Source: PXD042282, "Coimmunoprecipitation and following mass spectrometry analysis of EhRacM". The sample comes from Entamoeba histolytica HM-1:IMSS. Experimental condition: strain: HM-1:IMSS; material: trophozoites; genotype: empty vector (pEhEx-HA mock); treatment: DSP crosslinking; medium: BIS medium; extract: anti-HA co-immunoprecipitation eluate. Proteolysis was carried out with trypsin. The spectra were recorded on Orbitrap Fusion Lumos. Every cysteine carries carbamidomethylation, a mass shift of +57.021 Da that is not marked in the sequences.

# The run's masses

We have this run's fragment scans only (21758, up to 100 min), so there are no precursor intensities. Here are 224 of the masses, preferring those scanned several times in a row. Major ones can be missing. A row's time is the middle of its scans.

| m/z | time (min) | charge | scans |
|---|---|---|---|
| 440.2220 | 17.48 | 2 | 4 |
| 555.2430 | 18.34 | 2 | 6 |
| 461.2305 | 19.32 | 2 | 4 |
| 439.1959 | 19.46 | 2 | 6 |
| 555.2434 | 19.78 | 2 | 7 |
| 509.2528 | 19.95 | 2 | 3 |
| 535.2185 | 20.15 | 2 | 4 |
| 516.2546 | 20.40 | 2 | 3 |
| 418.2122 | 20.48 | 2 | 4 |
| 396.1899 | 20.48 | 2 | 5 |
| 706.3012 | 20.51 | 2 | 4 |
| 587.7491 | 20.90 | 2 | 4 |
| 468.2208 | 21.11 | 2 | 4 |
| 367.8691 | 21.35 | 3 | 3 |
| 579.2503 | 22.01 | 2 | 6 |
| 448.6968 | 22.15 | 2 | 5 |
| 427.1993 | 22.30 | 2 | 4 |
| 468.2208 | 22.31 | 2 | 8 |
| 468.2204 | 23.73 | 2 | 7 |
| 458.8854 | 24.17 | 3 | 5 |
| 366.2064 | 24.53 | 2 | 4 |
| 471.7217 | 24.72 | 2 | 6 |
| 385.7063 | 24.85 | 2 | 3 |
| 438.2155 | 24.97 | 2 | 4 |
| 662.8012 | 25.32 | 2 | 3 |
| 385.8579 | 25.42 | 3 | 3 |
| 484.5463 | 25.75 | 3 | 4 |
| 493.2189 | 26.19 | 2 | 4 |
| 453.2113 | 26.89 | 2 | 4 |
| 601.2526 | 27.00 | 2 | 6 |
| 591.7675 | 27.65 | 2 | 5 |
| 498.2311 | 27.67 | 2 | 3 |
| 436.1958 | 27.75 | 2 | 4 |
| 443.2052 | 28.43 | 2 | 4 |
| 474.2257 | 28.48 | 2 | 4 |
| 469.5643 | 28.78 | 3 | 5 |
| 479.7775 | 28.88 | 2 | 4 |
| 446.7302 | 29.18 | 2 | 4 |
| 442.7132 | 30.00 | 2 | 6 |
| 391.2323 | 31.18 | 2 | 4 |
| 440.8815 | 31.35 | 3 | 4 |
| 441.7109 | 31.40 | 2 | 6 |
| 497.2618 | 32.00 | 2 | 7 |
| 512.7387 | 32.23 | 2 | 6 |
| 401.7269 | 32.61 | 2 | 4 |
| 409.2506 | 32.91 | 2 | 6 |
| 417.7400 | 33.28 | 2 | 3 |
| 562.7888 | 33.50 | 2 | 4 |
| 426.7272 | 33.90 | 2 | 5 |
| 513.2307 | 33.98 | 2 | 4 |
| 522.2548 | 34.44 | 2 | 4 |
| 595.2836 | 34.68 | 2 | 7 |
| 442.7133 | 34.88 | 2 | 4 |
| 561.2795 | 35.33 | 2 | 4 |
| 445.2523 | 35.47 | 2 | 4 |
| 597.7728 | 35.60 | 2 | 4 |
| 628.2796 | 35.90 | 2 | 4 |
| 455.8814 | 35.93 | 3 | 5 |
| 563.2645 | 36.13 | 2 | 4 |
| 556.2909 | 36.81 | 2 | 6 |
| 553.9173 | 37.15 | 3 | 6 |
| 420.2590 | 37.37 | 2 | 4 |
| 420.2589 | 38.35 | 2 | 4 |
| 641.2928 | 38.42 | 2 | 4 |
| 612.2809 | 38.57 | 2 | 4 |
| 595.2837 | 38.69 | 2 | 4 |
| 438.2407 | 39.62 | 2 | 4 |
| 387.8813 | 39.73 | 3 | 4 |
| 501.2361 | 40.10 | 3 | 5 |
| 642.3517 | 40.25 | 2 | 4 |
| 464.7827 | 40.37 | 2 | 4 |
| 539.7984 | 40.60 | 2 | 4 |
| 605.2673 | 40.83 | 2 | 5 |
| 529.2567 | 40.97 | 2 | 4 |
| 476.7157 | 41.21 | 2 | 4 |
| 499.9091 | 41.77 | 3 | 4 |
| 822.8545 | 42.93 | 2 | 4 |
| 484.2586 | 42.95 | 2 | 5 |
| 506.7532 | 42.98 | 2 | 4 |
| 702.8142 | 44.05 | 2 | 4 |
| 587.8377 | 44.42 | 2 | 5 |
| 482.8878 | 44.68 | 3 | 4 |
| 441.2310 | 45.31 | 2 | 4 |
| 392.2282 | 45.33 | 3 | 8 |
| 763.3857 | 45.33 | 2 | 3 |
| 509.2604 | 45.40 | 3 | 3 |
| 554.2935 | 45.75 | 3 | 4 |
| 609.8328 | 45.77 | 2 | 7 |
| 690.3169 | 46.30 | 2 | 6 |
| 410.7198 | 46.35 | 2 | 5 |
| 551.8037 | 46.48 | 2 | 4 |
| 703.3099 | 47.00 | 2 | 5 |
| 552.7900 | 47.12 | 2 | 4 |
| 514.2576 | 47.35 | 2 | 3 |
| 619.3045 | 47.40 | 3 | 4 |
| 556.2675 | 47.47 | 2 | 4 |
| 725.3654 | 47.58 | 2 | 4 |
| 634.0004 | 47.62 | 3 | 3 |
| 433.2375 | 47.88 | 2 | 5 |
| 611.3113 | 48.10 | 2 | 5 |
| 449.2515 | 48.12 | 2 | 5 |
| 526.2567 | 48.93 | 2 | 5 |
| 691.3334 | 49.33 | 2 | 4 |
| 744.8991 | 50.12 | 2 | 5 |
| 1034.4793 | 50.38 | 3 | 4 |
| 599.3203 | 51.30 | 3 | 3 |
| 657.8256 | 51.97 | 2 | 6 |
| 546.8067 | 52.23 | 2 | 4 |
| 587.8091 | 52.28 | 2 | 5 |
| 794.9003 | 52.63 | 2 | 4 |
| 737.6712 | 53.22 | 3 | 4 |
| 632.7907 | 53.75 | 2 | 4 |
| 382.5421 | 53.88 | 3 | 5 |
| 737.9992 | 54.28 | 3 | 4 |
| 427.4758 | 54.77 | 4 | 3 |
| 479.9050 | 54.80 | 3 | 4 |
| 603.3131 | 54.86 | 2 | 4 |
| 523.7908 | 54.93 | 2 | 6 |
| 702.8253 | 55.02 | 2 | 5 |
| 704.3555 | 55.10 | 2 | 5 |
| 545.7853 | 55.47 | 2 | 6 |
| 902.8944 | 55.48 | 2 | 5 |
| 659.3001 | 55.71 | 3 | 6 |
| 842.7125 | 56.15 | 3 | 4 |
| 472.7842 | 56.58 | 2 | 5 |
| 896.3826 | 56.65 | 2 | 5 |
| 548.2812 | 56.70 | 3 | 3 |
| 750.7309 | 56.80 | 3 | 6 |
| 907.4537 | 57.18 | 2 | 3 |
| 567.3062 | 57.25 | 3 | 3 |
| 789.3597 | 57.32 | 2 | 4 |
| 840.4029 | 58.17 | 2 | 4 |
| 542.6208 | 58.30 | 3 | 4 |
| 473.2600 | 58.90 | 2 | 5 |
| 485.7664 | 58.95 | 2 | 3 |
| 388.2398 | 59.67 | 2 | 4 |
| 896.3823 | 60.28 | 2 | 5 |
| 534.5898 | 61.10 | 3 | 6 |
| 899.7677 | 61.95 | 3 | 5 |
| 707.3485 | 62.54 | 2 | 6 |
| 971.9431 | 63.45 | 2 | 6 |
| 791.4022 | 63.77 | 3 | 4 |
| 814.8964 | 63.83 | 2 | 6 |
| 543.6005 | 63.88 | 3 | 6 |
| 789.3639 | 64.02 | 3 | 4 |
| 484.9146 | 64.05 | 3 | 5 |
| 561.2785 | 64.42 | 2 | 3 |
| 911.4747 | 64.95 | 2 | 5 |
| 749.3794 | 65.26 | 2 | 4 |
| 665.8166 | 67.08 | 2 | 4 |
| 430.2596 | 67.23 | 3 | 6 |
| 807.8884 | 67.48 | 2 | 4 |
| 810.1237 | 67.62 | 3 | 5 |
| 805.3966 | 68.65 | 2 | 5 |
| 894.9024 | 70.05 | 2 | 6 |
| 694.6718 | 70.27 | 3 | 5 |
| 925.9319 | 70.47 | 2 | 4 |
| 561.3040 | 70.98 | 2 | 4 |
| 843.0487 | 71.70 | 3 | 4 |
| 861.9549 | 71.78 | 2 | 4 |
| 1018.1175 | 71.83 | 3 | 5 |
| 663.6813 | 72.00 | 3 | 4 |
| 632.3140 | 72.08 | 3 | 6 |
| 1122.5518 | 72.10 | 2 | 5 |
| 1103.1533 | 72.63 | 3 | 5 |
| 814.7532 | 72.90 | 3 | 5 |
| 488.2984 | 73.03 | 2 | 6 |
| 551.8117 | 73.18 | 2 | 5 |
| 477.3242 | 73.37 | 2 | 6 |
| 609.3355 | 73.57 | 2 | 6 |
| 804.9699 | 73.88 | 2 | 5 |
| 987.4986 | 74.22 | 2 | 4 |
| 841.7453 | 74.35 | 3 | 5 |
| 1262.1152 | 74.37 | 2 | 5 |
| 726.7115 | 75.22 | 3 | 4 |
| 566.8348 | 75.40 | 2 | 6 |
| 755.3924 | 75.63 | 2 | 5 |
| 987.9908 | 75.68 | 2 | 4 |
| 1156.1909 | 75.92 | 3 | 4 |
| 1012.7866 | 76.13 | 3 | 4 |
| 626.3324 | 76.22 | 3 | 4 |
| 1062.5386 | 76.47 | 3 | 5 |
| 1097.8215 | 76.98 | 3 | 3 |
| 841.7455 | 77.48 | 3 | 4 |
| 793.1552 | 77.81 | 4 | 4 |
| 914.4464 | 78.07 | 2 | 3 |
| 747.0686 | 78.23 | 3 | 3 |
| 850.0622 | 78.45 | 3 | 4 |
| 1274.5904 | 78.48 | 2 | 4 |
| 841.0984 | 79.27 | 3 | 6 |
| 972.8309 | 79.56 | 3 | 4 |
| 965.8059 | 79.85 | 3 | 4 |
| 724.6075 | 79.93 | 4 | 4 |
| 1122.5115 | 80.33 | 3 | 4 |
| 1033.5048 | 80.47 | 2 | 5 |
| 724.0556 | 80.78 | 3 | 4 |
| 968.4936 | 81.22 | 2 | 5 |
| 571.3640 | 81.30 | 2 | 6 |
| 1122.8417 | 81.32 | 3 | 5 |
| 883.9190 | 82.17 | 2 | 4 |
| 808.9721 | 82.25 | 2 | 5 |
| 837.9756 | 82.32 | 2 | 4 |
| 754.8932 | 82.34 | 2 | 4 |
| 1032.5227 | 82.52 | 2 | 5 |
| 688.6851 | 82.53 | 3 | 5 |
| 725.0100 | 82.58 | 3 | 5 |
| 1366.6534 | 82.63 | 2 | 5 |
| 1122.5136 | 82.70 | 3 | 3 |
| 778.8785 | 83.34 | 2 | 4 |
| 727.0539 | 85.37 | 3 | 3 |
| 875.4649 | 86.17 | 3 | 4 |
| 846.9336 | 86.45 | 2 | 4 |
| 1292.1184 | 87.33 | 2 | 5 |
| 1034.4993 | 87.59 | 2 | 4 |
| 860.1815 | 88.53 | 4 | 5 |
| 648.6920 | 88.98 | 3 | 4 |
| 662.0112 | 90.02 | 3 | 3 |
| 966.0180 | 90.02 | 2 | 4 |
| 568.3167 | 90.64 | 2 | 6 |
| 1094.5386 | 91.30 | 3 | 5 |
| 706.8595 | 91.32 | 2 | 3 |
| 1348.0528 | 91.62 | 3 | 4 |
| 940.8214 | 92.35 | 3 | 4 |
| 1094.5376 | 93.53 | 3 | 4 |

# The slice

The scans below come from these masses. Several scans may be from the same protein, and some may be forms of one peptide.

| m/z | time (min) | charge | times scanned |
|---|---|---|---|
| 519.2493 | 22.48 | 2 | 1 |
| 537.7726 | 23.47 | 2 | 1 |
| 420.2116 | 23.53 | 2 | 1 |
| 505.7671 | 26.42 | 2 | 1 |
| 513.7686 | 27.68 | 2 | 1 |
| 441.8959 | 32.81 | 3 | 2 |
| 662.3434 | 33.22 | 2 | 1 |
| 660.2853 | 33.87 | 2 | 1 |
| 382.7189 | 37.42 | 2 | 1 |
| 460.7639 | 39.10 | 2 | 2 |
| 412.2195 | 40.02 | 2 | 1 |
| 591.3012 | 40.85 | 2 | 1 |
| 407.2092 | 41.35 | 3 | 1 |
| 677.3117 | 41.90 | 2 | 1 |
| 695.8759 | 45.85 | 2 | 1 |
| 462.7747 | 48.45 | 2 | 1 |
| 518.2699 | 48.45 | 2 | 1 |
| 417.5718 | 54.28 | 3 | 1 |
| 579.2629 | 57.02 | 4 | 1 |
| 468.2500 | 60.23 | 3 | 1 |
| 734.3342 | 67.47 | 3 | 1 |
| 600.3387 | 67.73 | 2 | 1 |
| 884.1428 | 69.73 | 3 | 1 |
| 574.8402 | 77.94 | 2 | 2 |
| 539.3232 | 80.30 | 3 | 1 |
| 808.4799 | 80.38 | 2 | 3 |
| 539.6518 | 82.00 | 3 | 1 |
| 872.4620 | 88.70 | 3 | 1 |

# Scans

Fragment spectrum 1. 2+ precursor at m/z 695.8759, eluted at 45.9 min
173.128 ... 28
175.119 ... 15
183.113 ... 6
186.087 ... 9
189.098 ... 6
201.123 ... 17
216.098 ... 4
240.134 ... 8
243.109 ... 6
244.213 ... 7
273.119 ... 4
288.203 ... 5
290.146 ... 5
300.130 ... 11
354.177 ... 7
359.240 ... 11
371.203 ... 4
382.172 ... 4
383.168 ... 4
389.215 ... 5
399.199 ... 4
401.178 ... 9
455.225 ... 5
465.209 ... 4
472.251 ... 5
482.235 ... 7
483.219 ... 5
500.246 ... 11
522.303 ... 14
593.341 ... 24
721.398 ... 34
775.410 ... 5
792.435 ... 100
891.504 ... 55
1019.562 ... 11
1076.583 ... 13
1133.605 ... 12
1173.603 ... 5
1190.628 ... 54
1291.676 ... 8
Identified fragments: 175.119: y1 +R; 288.203: y2 +I; 359.240: y3 +A; 522.303: y4 +Y; 593.341: y5 +A; 721.398: y6 +Q; 792.435: y7 +A; 891.504: y8 +V; 1019.562: y9 +Q; 1076.583: y10 +G; 1133.605: y11 +G; 1190.628: y12 +G; 1291.676: y13 +T; 201.123: b2 +VT; 500.246: b6; 775.410: y7-NH3; 1173.603: y12-NH3; 183.113: b2-H2O; 240.134: b3-H2O; 354.177: b5-H2O; 482.235: b6-H2O; 483.219: b6-NH3; 173.128: a2; 472.251: a6; 186.087: GQ internal; 216.098: TGG internal; 243.109: GGQ internal; 273.119: TGGG internal; 300.130: GGGQ internal
Best candidate: VTGGGQVAQAYAIR
Confidence: 0.99

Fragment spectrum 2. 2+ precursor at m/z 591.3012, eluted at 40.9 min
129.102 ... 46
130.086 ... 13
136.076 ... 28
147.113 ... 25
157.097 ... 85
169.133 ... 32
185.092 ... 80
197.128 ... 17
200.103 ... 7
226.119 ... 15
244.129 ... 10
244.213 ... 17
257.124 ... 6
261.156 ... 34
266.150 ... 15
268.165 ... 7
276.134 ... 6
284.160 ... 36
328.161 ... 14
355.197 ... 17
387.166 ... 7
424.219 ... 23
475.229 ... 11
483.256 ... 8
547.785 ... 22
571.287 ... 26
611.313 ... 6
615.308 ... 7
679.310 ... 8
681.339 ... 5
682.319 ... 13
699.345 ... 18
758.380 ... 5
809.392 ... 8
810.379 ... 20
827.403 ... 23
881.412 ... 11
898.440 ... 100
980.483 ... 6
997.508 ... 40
Identified fragments: 147.113: y1 +K; 261.156: y2 +N; 424.219: y3 +Y; 571.287: y4 +F; 699.345: y5 +Q; 827.403: y6 +Q; 898.440: y7 +A; 997.508: y8 +V; 547.785: y9++ +P; 185.092: b2 +SP; 284.160: b3 +V; 355.197: b4 +A; 483.256: b5 +Q; 611.313: b6 +Q; 758.380: b7 +F; 129.102: y1-H2O; 130.086: y1-NH3; 244.129: y2-NH3; 682.319: y5-NH3; 810.379: y6-NH3; 881.412: y7-NH3; 980.483: y8-NH3; 266.150: b3-H2O; 157.097: a2; 169.133: PV-CO internal; 197.128: PV internal; 200.103: AQ internal; 257.124: QQ internal; 268.165: PVA internal; 276.134: QF internal; 328.161: AQQ internal; 475.229: AQQF internal; 136.076: Y immonium
Best candidate: SPVAQQFYNK
Confidence: 0.99

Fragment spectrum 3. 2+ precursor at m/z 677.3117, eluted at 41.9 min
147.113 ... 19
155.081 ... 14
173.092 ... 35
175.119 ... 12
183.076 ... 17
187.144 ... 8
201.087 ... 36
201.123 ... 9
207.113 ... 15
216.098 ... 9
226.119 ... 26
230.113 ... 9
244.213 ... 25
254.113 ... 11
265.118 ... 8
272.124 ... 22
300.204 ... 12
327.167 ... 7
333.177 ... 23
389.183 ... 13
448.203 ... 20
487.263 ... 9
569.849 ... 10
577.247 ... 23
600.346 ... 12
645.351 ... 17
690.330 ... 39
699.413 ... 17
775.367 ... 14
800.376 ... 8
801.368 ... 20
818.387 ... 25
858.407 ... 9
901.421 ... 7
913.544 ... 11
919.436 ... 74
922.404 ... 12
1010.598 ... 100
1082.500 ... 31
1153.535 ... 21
Identified fragments: 147.113: y1 +K; 333.177: y3 +GE; 448.203: y4 +D; 577.247: y5 +E; 690.330: y6 +L; 818.387: y7 +Q; 919.436: y8 +T; 1082.500: y9 +Y; 1153.535: y10 +A; 201.087: b2 +EA; 272.124: b3 +A; 800.376: y7-H2O; 801.368: y7-NH3; 901.421: y8-H2O; 183.076: b2-H2O; 254.113: b3-H2O; 173.092: a2; 230.113: TQ internal; 265.118: YT internal
Best candidate: EAAYTQLEDGEK
Confidence: 0.99

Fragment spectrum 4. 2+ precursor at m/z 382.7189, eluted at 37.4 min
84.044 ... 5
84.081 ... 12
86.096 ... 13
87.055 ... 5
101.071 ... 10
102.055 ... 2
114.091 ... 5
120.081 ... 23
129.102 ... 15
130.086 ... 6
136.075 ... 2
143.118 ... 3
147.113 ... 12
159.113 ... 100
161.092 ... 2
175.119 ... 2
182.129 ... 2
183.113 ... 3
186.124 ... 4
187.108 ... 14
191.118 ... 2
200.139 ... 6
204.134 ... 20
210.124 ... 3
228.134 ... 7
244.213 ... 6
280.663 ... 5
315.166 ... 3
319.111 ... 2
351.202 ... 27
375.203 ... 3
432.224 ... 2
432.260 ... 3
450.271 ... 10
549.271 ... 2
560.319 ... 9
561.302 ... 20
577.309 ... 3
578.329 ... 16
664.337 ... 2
Identified fragments: 147.113: y1 +K; 204.134: y2 +G; 351.202: y3 +F; 450.271: y4 +V; 578.329: y5 +Q; 187.108: b2 +SV; 315.166: b3 +Q; 561.302: b5 +VF; 129.102: y1-H2O; 130.086: y1-NH3; 186.124: y2-H2O; 432.260: y4-H2O; 159.113: a2; 200.139: VQ-CO internal; 228.134: VQ internal; 375.203: QVF internal; 432.224: QVFG internal; 84.044: Q-NH3 immonium; 84.081: K-NH3 immonium; 101.071: Q immonium; 120.081: F immonium
Best candidate: SVQVFGK
Confidence: 0.99

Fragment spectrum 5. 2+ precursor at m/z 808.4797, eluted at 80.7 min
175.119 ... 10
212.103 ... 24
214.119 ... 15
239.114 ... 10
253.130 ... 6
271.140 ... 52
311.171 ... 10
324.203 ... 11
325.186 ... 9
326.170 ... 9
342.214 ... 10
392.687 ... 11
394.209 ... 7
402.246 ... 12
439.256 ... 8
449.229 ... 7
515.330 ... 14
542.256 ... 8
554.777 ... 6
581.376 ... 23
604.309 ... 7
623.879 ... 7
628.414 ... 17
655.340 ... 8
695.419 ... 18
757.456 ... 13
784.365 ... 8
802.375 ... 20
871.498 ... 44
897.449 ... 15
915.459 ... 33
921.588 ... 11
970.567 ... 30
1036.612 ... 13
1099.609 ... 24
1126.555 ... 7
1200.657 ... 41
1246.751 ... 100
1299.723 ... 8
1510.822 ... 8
Identified fragments: 175.119: y1 +R; 581.376: y5; 695.419: y6 +N; 921.588: y8 +LI; 1036.612: y9 +D; 1246.751: y11 +PL; 623.879: y11++; 214.119: b2 +VN; 271.140: b3 +G; 253.130: b3-H2O; 325.186: INP internal; 326.170: PLD internal; 439.256: PLDL internal
Best candidate: VNGVPLDLINPPVLR
Confidence: 0.99

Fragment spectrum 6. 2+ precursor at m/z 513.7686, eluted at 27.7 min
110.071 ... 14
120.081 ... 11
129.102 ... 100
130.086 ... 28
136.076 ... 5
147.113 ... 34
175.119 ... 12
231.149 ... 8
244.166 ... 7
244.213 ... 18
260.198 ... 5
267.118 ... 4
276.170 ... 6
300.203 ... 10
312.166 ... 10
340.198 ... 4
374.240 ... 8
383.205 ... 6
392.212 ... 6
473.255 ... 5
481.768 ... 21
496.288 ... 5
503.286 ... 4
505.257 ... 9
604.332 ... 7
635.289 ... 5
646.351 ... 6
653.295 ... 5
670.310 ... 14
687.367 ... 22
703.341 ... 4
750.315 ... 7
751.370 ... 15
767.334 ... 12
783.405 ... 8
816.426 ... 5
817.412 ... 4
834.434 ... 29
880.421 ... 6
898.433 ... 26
Identified fragments: 147.113: y1 +K; 260.198: y2 +L; 374.240: y3 +N; 503.286: y4 +E; 604.332: y5 +T; 751.370: y6 +M(+15.99); 898.433: y7 +F; 276.170: b2 +KF; 653.295: b5 +M(+15.99)TE; 767.334: b6 +N; 880.421: b7 +L; 129.102: y1-H2O; 130.086: y1-NH3; 687.367: y6-CH4SO; 834.434: y7-CH4SO; 635.289: b5-H2O; 703.341: b6-CH4SO; 750.315: b6-NH3; 816.426: b7-CH4SO; 481.768: parent-CH4SO++; 505.257: parent-NH3++; 120.081: F immonium
Best candidate: KFM(+15.99)TENLK
Confidence: 0.99

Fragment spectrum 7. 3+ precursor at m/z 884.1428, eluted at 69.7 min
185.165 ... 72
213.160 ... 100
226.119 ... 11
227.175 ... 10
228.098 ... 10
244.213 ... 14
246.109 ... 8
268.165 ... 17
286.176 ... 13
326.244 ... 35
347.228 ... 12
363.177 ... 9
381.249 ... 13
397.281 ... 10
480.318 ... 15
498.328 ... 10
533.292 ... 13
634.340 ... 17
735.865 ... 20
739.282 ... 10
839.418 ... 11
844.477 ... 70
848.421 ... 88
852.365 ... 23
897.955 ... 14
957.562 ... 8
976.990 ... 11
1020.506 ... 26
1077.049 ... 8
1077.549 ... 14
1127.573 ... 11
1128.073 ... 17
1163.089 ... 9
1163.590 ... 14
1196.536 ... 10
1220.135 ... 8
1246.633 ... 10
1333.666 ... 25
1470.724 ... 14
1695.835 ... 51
Identified fragments: 347.228: y3 +TVK; 533.292: y5 +GE; 634.340: y6 +T; 844.477: y8 +PI; 957.562: y9 +I; 1246.633: y11 +CE; 1333.666: y12 +S; 1470.724: y13 +H; 735.865: y13++; 1695.835: y15 +PQ; 848.421: y15++; 897.955: y16++ +V; 976.990: y18++ +SA; 1020.506: y19++ +S; 1077.049: y20++ +L; 1127.573: y21++ +T; 1163.089: y22++ +A; 213.160: b2 +VL; 326.244: b3 +L; 397.281: b4 +A; 498.328: b5 +T; 839.418: y15-H2O++; 480.318: b5-H2O; 185.165: a2; 226.119: PQ internal; 227.175: LL internal; 228.098: SSA-H2O internal; 246.109: SSA internal; 268.165: AVP internal; 286.176: LAT internal; 363.177: PQH internal; 739.282: PQHSCE internal; 1077.549: y20++ isotope; 1128.073: y21++ isotope; 1163.590: y22++ isotope
Best candidate: VLLATLSSAVPQHSCEIPITGETVK
Confidence: 0.99

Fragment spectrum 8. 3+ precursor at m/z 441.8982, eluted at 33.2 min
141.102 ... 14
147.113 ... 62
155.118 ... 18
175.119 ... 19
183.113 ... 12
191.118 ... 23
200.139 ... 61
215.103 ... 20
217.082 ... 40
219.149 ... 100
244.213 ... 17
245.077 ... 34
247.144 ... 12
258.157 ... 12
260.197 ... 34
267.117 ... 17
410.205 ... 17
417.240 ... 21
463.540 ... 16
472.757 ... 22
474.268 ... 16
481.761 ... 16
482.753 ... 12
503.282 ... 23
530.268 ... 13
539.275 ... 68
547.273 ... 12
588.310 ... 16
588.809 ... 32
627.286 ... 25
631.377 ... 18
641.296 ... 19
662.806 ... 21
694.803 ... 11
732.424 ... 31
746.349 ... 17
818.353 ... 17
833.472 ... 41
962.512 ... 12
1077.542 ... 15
Identified fragments: 147.113: y1 +K; 260.197: y2 +L; 503.282: y4 +NE; 631.377: y5 +K; 732.424: y6 +T; 833.472: y7 +T; 417.240: y7++; 962.512: y8 +E; 481.761: y8++; 1077.542: y9 +D; 539.275: y9++; 588.809: y10++ +V; 247.144: b2 +FV; 472.757: y8-H2O++; 530.268: y9-H2O++; 219.149: a2; 215.103: VD internal; 217.082: DE-CO internal; 245.077: DE internal
Best candidate: FVDETTKNELK
Confidence: 0.99

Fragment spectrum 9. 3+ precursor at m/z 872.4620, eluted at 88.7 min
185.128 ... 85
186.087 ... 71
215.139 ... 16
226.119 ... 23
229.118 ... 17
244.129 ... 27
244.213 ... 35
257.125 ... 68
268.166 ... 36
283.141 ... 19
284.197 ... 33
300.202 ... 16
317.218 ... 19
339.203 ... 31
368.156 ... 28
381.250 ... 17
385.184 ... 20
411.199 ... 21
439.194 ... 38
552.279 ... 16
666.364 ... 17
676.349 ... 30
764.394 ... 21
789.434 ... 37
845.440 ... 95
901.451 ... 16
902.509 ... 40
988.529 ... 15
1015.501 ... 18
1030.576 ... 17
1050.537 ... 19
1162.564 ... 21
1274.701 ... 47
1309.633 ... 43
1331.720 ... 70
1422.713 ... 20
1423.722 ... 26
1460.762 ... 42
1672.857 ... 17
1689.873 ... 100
Identified fragments: 317.218: y3 +GLK; 764.394: y7; 901.451: y8 +H; 1015.501: y9 +N; 1162.564: y10 +F; 1309.633: y11 +F; 1422.713: y12 +I; 1689.873: y15 +PGL; 845.440: y15++; 186.087: b2 +AN; 257.125: b3 +A; 385.184: b5 +AG; 1672.857: y15-NH3; 368.156: b5-NH3; 439.194: b6-NH3; 552.279: b7-NH3; 185.128: AL internal; 215.139: TL internal; 226.119: AAT-H2O internal; 244.129: AAT internal; 268.166: LPG internal; 284.197: GLI internal; 381.250: LPGL internal; 1423.722: y12 isotope
Best candidate: ANAAGALAATLPGLIFFNHGQFDGLK as its M+1 isotope
Confidence: 0.90

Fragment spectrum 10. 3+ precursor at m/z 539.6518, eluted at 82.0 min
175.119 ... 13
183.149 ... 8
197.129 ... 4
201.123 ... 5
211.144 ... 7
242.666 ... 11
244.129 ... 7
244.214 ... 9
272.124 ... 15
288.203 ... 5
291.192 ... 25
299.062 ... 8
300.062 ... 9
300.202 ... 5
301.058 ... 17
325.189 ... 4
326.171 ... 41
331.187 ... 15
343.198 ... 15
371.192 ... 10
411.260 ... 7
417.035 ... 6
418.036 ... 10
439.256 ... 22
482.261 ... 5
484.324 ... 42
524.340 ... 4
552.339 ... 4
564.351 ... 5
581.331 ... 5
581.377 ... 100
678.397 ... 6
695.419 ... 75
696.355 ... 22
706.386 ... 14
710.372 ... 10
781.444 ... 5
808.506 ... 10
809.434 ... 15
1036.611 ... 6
Relative to scan 5, this peptide measures about 0.99 Da heavier. The peaks in common include that scan's y1, y5, y6 and y9. Moved by the same mass: that scan's b3 to 272.124.
Identified fragments: 175.119: y1 +R; 288.203: y2 +L; 484.324: y4 +PV; 242.666: y4++; 581.377: y5 +P; 291.192: y5++; 695.419: y6 +N; 808.506: y7 +I; 1036.611: y9 +DL; 272.124: b3 +VN(+0.98)G; 371.192: b4 +V; 581.331: b6 +PL; 696.355: b7 +D; 809.434: b8 +L; 564.351: y5-NH3; 678.397: y6-NH3; 244.129: a3; 343.198: a4; 781.444: a8; 183.149: PL-CO internal; 197.129: VP internal; 211.144: PL internal; 325.189: INP internal; 326.171: PLD internal; 439.256: PLDL internal; 552.339: PLDLI internal
Best candidate: VN(+0.98)GVPLDLINPPVLR
Confidence: 0.95

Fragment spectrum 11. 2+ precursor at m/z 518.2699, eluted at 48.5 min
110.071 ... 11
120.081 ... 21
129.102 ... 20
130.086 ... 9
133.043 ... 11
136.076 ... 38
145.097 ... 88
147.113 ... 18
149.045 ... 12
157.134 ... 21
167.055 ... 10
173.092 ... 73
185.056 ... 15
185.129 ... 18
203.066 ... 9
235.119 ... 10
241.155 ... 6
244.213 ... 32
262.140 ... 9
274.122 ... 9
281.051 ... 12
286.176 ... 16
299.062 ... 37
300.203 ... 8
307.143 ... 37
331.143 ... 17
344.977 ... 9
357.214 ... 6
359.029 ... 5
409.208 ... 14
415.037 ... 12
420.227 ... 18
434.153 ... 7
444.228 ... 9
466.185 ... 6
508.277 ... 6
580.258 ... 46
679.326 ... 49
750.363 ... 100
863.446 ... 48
Identified fragments: 147.113: y1 +K; 307.143: y2 +C; 420.227: y3 +L; 580.258: y4 +C; 679.326: y5 +V; 750.363: y6 +A; 863.446: y7 +I; 173.092: b2 +TA; 286.176: b3 +I; 357.214: b4 +A; 129.102: y1-H2O; 130.086: y1-NH3; 145.097: a2; 157.134: AI-CO internal; 185.129: AI internal; 274.122: CL internal; 331.143: AVC internal; 434.153: CLC internal; 444.228: IAVC internal; 133.043: C(cam) immonium
Best candidate: TAIAVCLCK
Confidence: 0.99

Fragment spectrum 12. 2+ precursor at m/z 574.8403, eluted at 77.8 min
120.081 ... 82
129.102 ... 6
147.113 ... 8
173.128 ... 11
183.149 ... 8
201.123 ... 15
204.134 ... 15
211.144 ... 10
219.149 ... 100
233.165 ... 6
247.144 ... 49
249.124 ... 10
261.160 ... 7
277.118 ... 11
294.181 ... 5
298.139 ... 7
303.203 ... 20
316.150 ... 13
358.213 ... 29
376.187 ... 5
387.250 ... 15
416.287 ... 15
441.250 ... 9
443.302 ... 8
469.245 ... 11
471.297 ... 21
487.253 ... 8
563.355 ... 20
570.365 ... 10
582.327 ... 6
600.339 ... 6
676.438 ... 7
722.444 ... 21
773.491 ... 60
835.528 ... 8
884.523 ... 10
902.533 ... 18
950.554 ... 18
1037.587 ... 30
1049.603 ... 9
Identified fragments: 147.113: y1 +K; 204.134: y2 +G; 303.203: y3 +V; 416.287: y4 +I; 563.355: y5 +F; 676.438: y6 +L; 773.491: y7 +P; 387.250: y7++; 902.533: y8 +E; 1049.603: y9 +F; 247.144: b2 +VF; 376.187: b3 +E; 129.102: y1-H2O; 884.523: y8-H2O; 219.149: a2; 183.149: PL-CO internal; 211.144: PL internal; 233.165: LF-CO internal; 249.124: FE-CO internal; 261.160: LF internal; 277.118: FE internal; 358.213: PLF internal; 471.297: PLFI internal; 487.253: FEPL internal; 570.365: PLFIV internal; 120.081: F immonium
Best candidate: VFEPLFIVGK
Confidence: 0.99

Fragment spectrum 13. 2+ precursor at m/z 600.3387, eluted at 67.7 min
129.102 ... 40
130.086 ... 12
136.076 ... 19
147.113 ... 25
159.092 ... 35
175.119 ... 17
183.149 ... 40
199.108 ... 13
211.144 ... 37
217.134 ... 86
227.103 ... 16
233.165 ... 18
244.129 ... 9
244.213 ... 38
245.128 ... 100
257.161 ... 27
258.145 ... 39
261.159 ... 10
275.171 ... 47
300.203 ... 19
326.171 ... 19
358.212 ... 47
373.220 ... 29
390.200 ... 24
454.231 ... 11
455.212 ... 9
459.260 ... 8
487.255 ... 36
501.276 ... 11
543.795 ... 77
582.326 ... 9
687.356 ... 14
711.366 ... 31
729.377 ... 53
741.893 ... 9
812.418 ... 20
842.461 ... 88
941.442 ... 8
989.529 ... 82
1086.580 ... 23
Identified fragments: 147.113: y1 +K; 275.171: y2 +Q; 390.200: y3 +D; 729.377: y6 +EPL; 842.461: y7 +I; 989.529: y8 +F; 1086.580: y9 +P; 543.795: y9++; 211.144: b2 +IP; 358.212: b3 +F; 129.102: y1-H2O; 130.086: y1-NH3; 257.161: y2-H2O; 258.145: y2-NH3; 711.366: y6-H2O; 582.326: b5-H2O; 183.149: a2; 199.108: EP-CO internal; 217.134: PF-CO internal; 227.103: EP internal; 233.165: FI-CO internal; 245.128: PF internal; 261.159: FI internal; 326.171: PLD internal; 454.231: PLDQ internal; 455.212: EPLD internal; 487.255: PFIE internal
Best candidate: IPFIEPLDQK
Confidence: 0.99

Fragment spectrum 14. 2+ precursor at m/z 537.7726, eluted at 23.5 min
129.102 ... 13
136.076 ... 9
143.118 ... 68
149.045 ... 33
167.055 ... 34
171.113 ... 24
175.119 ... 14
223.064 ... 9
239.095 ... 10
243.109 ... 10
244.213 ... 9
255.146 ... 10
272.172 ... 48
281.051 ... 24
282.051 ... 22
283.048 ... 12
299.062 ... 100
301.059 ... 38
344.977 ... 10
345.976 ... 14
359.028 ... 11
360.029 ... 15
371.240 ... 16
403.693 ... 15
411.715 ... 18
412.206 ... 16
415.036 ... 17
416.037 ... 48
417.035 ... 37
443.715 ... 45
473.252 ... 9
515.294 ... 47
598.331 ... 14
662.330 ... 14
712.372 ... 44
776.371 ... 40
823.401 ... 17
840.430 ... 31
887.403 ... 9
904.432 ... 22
Identified fragments: 175.119: y1 +R; 272.172: y2 +P; 371.240: y3 +V; 515.294: y5 +GS; 662.330: y6 +M(+15.99); 776.371: y7 +N; 904.432: y8 +Q; 171.113: b2 +AV; 255.146: y2-NH3; 598.331: y6-CH4SO; 712.372: y7-CH4SO; 840.430: y8-CH4SO; 887.403: y8-NH3; 443.715: y8-H2O++; 143.118: a2
Best candidate: AVQNM(+15.99)GSVPR
Confidence: 0.99

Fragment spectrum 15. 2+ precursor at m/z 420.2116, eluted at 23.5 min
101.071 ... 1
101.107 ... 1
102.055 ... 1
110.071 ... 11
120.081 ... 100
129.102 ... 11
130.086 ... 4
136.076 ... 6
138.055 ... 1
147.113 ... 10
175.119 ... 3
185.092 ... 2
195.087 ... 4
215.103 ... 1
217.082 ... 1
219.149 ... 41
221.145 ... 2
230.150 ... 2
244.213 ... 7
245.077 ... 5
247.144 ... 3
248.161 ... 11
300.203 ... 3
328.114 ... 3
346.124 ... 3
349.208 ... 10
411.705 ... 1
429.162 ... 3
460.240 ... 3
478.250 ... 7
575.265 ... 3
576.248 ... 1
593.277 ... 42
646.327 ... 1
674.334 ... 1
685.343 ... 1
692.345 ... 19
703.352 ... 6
Relative to scan 8, this peptide measures about 484.26 Da lighter. Shared peaks include that scan's b2 and y1. Shifted by that mass: that scan's y6 to 248.161 (y2 here), y7 to 349.208 (y3 here), y8 to 478.250 (y4 here), y9 to 593.277 (y5 here).
Identified fragments: 147.113: y1 +K; 248.161: y2 +T; 349.208: y3 +T; 478.250: y4 +E; 593.277: y5 +D; 692.345: y6 +V; 247.144: b2 +FV; 129.102: y1-H2O; 130.086: y1-NH3; 230.150: y2-H2O; 460.240: y4-H2O; 575.265: y5-H2O; 576.248: y5-NH3; 674.334: y6-H2O; 219.149: a2; 215.103: VD internal; 217.082: DE-CO internal; 245.077: DE internal; 328.114: DET-H2O internal; 346.124: DET internal; 101.107: K immonium; 102.055: E immonium; 120.081: F immonium
Best candidate: FVDETTK
Confidence: 0.99

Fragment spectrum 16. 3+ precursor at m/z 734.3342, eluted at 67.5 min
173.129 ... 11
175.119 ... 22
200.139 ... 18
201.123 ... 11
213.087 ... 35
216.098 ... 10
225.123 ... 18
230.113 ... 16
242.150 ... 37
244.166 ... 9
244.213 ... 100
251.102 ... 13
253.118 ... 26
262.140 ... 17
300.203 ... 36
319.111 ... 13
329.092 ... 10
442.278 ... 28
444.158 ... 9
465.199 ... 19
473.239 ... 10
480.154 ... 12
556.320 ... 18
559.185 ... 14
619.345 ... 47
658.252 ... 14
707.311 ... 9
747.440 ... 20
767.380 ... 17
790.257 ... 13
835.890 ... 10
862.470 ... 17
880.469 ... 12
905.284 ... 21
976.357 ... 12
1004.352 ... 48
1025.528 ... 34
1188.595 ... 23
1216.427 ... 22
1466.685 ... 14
Identified fragments: 262.140: y2 +DK; 619.345: y5 +PFL; 747.440: y6 +K; 862.470: y7 +D; 1025.528: y8 +Y; 1188.595: y9 +Y; 1466.685: y11 +DY; 835.890: y13++ +GF; 242.150: b2 +LQ; 225.123: b2-NH3; 473.239: PFLD internal; 480.154: CGFD internal
Best candidate: LQECGFDYYYDKPFLDK
Confidence: 0.99

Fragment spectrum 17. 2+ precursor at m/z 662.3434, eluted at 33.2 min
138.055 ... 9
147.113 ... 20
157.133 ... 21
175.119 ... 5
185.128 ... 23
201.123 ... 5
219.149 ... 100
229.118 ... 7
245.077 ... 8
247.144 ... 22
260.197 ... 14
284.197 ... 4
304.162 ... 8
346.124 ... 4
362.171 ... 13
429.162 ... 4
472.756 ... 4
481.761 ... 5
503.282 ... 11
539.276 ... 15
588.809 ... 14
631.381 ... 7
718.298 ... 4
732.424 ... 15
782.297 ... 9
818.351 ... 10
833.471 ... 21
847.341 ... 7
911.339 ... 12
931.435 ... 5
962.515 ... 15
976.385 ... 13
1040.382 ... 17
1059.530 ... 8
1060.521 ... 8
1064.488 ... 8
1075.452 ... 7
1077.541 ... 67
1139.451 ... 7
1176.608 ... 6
The same neutral mass as scan 8, in a different charge state and at about the same time. Recurring here: scan 8's y5, y6, y7, y8, y8++, y9, y9++ and y10++.
Identified fragments: 147.113: y1 +K; 260.197: y2 +L; 503.282: y4 +NE; 631.381: y5 +K; 732.424: y6 +T; 833.471: y7 +T; 962.515: y8 +E; 481.761: y8++; 1077.541: y9 +D; 539.276: y9++; 1176.608: y10 +V; 588.809: y10++; 247.144: b2 +FV; 362.171: b3 +D; 1064.488: b9; 472.756: y8-H2O++; 1059.530: y9-H2O; 1060.521: y9-NH3; 219.149: a2; 245.077: DE internal; 346.124: DET internal
Best candidate: FVDETTKNELK
Confidence: 0.99
Probably co-isolated: ALVEETDM(+15.99)DER, charge 2, m/z 662.29; its peaks: 175.119: y1; 185.128: b2; 284.197: b3; 304.162: y2; 782.297: y6; 911.339: y7; 1040.382: y8; 1139.451: y9

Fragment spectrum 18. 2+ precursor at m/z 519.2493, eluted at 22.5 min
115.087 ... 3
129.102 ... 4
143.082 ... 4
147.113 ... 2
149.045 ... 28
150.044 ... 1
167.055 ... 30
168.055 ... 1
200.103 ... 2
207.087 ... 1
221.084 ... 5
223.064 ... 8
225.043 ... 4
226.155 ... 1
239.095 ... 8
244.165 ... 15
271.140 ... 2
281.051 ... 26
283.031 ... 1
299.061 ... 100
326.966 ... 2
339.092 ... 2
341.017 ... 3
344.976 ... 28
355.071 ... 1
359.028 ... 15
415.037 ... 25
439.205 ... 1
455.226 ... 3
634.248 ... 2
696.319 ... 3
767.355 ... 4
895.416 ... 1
Identified fragments: 147.113: y1 +K; 244.165: y2 +P; 696.319: y6; 767.355: y7 +A; 895.416: y8 +Q; 143.082: b2 +AA; 271.140: b3 +Q; 129.102: y1-H2O; 226.155: y2-H2O; 439.205: y8-H2O++; 115.087: a2
Best candidate: AAQASSYDPK
Confidence: 0.90

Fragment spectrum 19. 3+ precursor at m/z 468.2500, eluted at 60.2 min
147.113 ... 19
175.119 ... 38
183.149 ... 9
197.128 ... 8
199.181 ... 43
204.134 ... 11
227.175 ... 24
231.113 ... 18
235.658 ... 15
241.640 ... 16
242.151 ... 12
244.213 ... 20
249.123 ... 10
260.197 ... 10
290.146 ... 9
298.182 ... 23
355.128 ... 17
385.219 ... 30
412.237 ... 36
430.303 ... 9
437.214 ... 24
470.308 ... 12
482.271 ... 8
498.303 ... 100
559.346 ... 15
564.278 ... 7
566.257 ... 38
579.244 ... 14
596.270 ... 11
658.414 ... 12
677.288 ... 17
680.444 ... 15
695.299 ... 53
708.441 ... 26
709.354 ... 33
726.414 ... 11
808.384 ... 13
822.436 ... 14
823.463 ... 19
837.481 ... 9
Identified fragments: 175.119: y1 +R; 290.146: y2 +D; 437.214: y3 +F; 566.257: y4 +E; 695.299: y5 +E; 808.384: y6 +L; 385.219: b3 +LRD; 498.303: b4 +I; 298.182: b5++ +P; 708.441: b6 +L; 837.481: b7 +E; 677.288: y5-H2O; 470.308: a4; 680.444: a6; 482.271: RDIP internal
Best candidate: LRDIPLEEFDR
Confidence: 0.99

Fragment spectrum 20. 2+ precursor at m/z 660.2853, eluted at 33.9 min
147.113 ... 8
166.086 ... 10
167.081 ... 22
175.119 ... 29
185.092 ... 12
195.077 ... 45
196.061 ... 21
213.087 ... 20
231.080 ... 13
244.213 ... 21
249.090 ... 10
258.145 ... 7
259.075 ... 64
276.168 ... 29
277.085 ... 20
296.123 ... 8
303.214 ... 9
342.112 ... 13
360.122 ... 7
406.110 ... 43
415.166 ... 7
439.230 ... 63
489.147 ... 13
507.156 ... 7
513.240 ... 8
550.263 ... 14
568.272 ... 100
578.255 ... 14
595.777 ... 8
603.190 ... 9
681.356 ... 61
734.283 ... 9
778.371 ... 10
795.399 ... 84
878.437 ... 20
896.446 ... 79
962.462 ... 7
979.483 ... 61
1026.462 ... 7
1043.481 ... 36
Identified fragments: 175.119: y1 +R; 276.168: y2 +T; 439.230: y3 +Y; 568.272: y4 +E; 681.356: y5 +I; 795.399: y6 +N; 896.446: y7 +T; 1043.481: y8 +M(+15.99); 277.085: b2 +EM(+15.99); 550.263: y4-H2O; 778.371: y6-NH3; 878.437: y7-H2O; 979.483: y8-CH4SO; 1026.462: y8-NH3; 513.240: y8-H2O++; 213.087: b2-CH4SO; 259.075: b2-H2O; 360.122: b3-CH4SO; 406.110: b3-H2O; 507.156: b4-H2O; 734.283: b6-H2O; 249.090: a2
Best candidate: EM(+15.99)M(+15.99)TNIEYTR
Confidence: 0.99

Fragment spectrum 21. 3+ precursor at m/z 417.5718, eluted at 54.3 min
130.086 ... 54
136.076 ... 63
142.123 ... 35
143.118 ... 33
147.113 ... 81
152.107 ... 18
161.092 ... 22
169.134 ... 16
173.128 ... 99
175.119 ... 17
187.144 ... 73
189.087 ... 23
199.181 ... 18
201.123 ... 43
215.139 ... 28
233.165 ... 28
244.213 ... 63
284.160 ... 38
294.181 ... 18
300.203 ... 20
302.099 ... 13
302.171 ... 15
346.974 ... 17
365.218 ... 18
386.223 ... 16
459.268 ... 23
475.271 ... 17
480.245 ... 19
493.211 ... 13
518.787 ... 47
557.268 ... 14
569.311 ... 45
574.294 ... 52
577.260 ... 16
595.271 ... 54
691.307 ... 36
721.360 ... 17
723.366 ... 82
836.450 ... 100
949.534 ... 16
Identified fragments: 147.113: y1 +K; 294.181: y2 +F; 365.218: y3 +A; 480.245: y4 +D; 595.271: y5 +D; 723.366: y6 +K; 836.450: y7 +L; 949.534: y8 +I; 475.271: y8++; 518.787: y9++ +S; 569.311: y10++ +T; 215.139: b2 +LT; 302.171: b3 +S; 130.086: y1-NH3; 577.260: y5-H2O; 284.160: b3-H2O; 187.144: a2; 161.092: TS-CO internal; 173.128: SI-CO internal; 189.087: TS internal; 201.123: SI internal; 302.099: DDA internal
Best candidate: LTSILKDDAFK
Confidence: 0.99

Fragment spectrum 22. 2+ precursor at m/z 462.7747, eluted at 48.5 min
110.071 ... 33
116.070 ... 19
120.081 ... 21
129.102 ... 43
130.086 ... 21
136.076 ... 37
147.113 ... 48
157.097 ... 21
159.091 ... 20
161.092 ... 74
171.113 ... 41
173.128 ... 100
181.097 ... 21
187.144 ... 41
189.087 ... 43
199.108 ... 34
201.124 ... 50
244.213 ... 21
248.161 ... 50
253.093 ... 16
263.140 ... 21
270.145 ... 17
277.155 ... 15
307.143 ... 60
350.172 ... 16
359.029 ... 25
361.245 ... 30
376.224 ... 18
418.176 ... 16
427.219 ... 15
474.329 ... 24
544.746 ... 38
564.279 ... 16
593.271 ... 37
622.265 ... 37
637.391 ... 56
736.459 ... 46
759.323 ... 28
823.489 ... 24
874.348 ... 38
Identified fragments: 147.113: y1 +K; 248.161: y2 +T; 361.245: y3 +I; 474.329: y4 +L; 637.391: y5 +Y; 736.459: y6 +V; 823.489: y7 +S; 189.087: b2 +TS; 129.102: y1-H2O; 130.086: y1-NH3; 270.145: b3-H2O; 161.092: a2; 350.172: SVY internal; 376.224: VYL internal; 136.076: Y immonium
Best candidate: TSVYLITK
Confidence: 0.99

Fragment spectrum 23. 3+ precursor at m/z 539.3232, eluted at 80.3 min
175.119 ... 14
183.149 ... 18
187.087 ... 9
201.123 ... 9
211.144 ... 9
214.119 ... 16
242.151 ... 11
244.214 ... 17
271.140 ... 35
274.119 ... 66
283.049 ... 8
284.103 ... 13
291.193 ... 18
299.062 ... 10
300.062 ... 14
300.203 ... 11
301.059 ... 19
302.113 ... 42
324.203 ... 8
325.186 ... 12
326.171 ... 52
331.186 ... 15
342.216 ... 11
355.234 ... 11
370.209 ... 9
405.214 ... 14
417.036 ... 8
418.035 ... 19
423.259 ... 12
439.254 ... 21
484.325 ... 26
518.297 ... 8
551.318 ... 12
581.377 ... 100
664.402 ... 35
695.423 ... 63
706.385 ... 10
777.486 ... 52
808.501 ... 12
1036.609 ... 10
The same neutral mass as scan 5, in a different charge state and at about the same time. Recurring here: scan 5's b2, b3, y1, y5, y6 and y9.
Identified fragments: 175.119: y1 +R; 484.325: y4 +PVL; 581.377: y5 +P; 291.193: y5++; 695.423: y6 +N; 808.501: y7 +I; 1036.609: y9 +DL; 214.119: b2 +VN; 271.140: b3 +G; 370.209: b4 +V; 664.402: y12-H2O++; 342.216: a4; 325.186: INP internal; 326.171: PLD internal; 439.254: PLDL internal
Best candidate: VNGVPLDLINPPVLR
Confidence: 0.99

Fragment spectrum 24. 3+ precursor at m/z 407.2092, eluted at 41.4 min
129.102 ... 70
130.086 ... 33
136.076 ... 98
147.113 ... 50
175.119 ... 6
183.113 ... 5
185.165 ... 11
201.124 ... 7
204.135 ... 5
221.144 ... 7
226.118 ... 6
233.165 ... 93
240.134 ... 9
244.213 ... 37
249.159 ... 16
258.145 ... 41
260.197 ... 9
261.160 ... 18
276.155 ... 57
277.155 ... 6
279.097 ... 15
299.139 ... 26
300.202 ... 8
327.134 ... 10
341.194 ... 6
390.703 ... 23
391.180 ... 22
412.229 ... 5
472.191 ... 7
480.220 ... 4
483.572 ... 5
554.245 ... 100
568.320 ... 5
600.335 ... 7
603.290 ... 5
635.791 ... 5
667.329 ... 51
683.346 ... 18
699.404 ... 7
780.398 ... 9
Identified fragments: 147.113: y1 +K; 204.135: y2 +G; 341.194: y3 +H; 412.229: y4 +A; 568.320: y6 +GV; 683.346: y7 +N(+0.98); 780.398: y8 +P; 390.703: y8++; 327.134: b2 +YY; 129.102: y1-H2O; 130.086: y1-NH3; 299.139: a2; 136.076: Y immonium
Best candidate: YYLPN(+0.98)GVAHGK
Confidence: 0.99

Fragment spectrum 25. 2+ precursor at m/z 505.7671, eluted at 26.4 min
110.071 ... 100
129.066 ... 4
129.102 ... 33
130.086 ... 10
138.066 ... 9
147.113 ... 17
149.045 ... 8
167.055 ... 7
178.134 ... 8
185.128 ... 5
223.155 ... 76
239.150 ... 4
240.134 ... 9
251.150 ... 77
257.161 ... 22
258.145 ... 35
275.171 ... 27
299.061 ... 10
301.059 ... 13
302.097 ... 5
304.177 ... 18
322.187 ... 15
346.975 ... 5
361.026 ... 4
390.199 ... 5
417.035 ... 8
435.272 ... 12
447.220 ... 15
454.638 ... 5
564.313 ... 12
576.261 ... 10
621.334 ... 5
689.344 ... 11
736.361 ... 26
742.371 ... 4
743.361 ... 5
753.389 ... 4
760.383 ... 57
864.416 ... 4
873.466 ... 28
Identified fragments: 147.113: y1 +K; 275.171: y2 +Q; 390.199: y3 +D; 447.220: y4 +G; 576.261: y5 +E; 689.344: y6 +L; 760.383: y7 +A; 873.466: y8 +L; 251.150: b2 +HL; 322.187: b3 +A; 435.272: b4 +L; 564.313: b5 +E; 621.334: b6 +G; 736.361: b7 +D; 864.416: b8 +Q; 129.102: y1-H2O; 130.086: y1-NH3; 257.161: y2-H2O; 258.145: y2-NH3; 742.371: y7-H2O; 743.361: y7-NH3; 304.177: b3-H2O; 223.155: a2; 185.128: LA internal; 302.097: EGD internal; 110.071: H immonium
Best candidate: HLALEGDQK
Confidence: 0.99

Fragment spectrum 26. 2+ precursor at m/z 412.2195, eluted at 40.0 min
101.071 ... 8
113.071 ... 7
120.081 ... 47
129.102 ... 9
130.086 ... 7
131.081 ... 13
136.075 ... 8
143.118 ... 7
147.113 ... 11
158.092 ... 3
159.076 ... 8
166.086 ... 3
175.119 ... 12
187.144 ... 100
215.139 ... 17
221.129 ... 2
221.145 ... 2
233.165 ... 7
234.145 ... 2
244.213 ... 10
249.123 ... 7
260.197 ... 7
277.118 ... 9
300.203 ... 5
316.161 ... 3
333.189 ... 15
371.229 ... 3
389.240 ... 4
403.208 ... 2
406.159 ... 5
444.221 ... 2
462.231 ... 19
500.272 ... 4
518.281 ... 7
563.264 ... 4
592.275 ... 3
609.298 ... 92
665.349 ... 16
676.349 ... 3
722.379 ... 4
Identified fragments: 175.119: y1 +R; 333.189: y3 +SA; 462.231: y4 +E; 609.298: y5 +F; 722.379: y6 +L; 215.139: b2 +TL; 158.092: y1-NH3; 316.161: y3-NH3; 444.221: y4-H2O; 592.275: y5-NH3; 187.144: a2; 131.081: SA-CO internal; 159.076: SA internal; 249.123: FE-CO internal; 277.118: FE internal; 120.081: F immonium
Best candidate: TLFESAR
Confidence: 0.99

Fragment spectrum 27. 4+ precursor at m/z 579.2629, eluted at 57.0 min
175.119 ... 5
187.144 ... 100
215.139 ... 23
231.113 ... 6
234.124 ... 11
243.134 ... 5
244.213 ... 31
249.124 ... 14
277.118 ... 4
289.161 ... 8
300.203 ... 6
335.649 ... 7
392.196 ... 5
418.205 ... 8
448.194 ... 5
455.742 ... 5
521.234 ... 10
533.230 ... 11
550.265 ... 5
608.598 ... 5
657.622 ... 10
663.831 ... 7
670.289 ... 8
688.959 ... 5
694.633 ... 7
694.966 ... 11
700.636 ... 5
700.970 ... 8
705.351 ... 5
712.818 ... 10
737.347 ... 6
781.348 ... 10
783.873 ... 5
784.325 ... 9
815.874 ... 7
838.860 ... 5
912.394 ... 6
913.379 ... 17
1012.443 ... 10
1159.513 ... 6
Identified fragments: 175.119: y1 +R; 289.161: y2 +N; 418.205: y3 +E; 533.230: y4 +D; 670.289: y5 +H; 335.649: y5++; 784.325: y6 +N; 913.379: y7 +E; 1012.443: y8 +V; 1159.513: y9 +F; 712.818: y12++ +GAH; 781.348: y13++ +H; 521.234: y13+++; 838.860: y14++ +D; 912.394: y15++ +F; 608.598: y15+++; 657.622: y16+++ +F; 700.636: y17+++ +E; 215.139: b2 +TL; 187.144: a2; 243.134: LE internal; 249.124: EF-CO internal; 277.118: EF internal; 700.970: y17+++ isotope
Best candidate: TLEFFDHGAHFVENHDENR
Confidence: 0.99

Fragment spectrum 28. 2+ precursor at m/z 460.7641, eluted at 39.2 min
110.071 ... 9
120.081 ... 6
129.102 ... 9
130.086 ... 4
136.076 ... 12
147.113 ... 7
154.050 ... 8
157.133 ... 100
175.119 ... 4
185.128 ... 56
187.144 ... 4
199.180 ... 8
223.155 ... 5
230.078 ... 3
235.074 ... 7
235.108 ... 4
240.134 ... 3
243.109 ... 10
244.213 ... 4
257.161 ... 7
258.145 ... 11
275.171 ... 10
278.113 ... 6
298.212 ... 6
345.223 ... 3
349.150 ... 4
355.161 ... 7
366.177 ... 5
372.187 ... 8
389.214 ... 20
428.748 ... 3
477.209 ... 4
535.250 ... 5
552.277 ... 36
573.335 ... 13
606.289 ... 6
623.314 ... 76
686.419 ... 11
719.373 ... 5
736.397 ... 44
Identified fragments: 147.113: y1 +K; 275.171: y2 +Q; 389.214: y3 +N; 552.277: y4 +Y; 623.314: y5 +A; 736.397: y6 +I; 185.128: b2 +AL; 298.212: b3 +I; 129.102: y1-H2O; 130.086: y1-NH3; 257.161: y2-H2O; 258.145: y2-NH3; 372.187: y3-NH3; 535.250: y4-NH3; 606.289: y5-NH3; 719.373: y6-NH3; 157.133: a2; 235.108: AY internal; 243.109: NQ internal; 278.113: YN internal; 349.150: AYN internal; 477.209: AYNQ internal; 136.076: Y immonium
Best candidate: ALIAYNQK
Confidence: 0.99

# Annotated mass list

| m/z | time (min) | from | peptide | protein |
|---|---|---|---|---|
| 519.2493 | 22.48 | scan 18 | AAQASSYDPK | Alpha-amylase family protein (C4LUP7) |
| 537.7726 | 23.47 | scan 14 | AVQNM(+15.99)GSVPR | Alpha-amylase family protein (C4LUP7) |
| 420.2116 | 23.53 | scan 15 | FVDETTK | 40S ribosomal protein S16, putative (C4M2R7) |
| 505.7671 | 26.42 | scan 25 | HLALEGDQK | Nucleoplasmin-like domain-containing protein (C4M9M2) |
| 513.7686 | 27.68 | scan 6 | KFM(+15.99)TENLK | Alpha-amylase family protein (C4LUP7) |
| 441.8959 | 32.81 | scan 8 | FVDETTKNELK | 40S ribosomal protein S16, putative (C4M2R7) |
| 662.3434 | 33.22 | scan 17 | FVDETTKNELK | 40S ribosomal protein S16, putative (C4M2R7) |
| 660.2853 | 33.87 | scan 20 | EM(+15.99)M(+15.99)TNIEYTR | Alpha-amylase family protein (C4LUP7) |
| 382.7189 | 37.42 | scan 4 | SVQVFGK | 40S ribosomal protein S16, putative (C4M2R7) |
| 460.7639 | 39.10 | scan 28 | ALIAYNQK | 40S ribosomal protein S16, putative (C4M2R7) |
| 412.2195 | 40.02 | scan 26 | TLFESAR | EamA domain-containing protein (C4M0G7) |
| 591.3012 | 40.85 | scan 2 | SPVAQQFYNK | Alpha-amylase family protein (C4LUP7) |
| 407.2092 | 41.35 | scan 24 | YYLPN(+0.98)GVAHGK | Alpha-amylase family protein (C4LUP7) |
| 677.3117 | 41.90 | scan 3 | EAAYTQLEDGEK | EamA domain-containing protein (C4M0G7) |
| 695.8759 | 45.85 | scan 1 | VTGGGQVAQAYAIR | 40S ribosomal protein S16, putative (C4M2R7) |
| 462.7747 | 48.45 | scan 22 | TSVYLITK | Nucleoplasmin-like domain-containing protein (C4M9M2) |
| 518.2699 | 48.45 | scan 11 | TAIAVCLCK | 40S ribosomal protein S16, putative (C4M2R7) |
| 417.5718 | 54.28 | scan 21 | LTSILKDDAFK | Alpha-amylase family protein (C4LUP7) |
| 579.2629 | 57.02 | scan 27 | TLEFFDHGAHFVENHDENR | Alpha-amylase family protein (C4LUP7) |
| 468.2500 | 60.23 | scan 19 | LRDIPLEEFDR | Alpha-amylase family protein (C4LUP7) |
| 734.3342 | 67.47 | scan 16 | LQECGFDYYYDKPFLDK | Alpha-amylase family protein (C4LUP7) |
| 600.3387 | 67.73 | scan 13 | IPFIEPLDQK | EamA domain-containing protein (C4M0G7) |
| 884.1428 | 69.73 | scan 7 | VLLATLSSAVPQHSCEIPITGETVK | Nucleoplasmin-like domain-containing protein (C4M9M2) |
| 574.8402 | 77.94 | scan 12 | VFEPLFIVGK | 40S ribosomal protein S16, putative (C4M2R7) |
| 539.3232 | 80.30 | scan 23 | VNGVPLDLINPPVLR | 40S ribosomal protein S16, putative (C4M2R7) |
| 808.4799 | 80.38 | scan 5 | VNGVPLDLINPPVLR | 40S ribosomal protein S16, putative (C4M2R7) |
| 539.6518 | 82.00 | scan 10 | VN(+0.98)GVPLDLINPPVLR | 40S ribosomal protein S16, putative (C4M2R7) |
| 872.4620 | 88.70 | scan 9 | ANAAGALAATLPGLIFFNHGQFDGLK as its M+1 isotope | Alpha-amylase family protein (C4LUP7) |

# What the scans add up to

- Scans 1, 4, 5, 8, 10, 11, 12, 15, 17, 23 and 28: 8 peptides of 40S ribosomal protein S16, putative (EHI_160990, C4M2R7). These scans cover residues 21-27, 30-38, 46-60, 63-72, 84-97 and 103-121 of its 158 residues.
- Scans 2, 6, 9, 14, 16, 18, 19, 20, 21, 24 and 27: 11 peptides of Alpha-amylase family protein (EHI_023360, C4LUP7). These scans cover residues 43-53, 159-179, 201-208, 280-296, 312-366, 382-402 and 461-470 of its 496 residues.
- Scans 3, 13 and 26: 3 peptides of EamA domain-containing protein (EHI_006940, C4M0G7). These scans cover residues 64-75, 291-297 and 346-355 of its 368 residues.
- Scans 7, 22 and 25: 3 peptides of Nucleoplasmin-like domain-containing protein (EHI_112830, C4M9M2). These scans cover residues 26-42 and 51-75 of its 202 residues.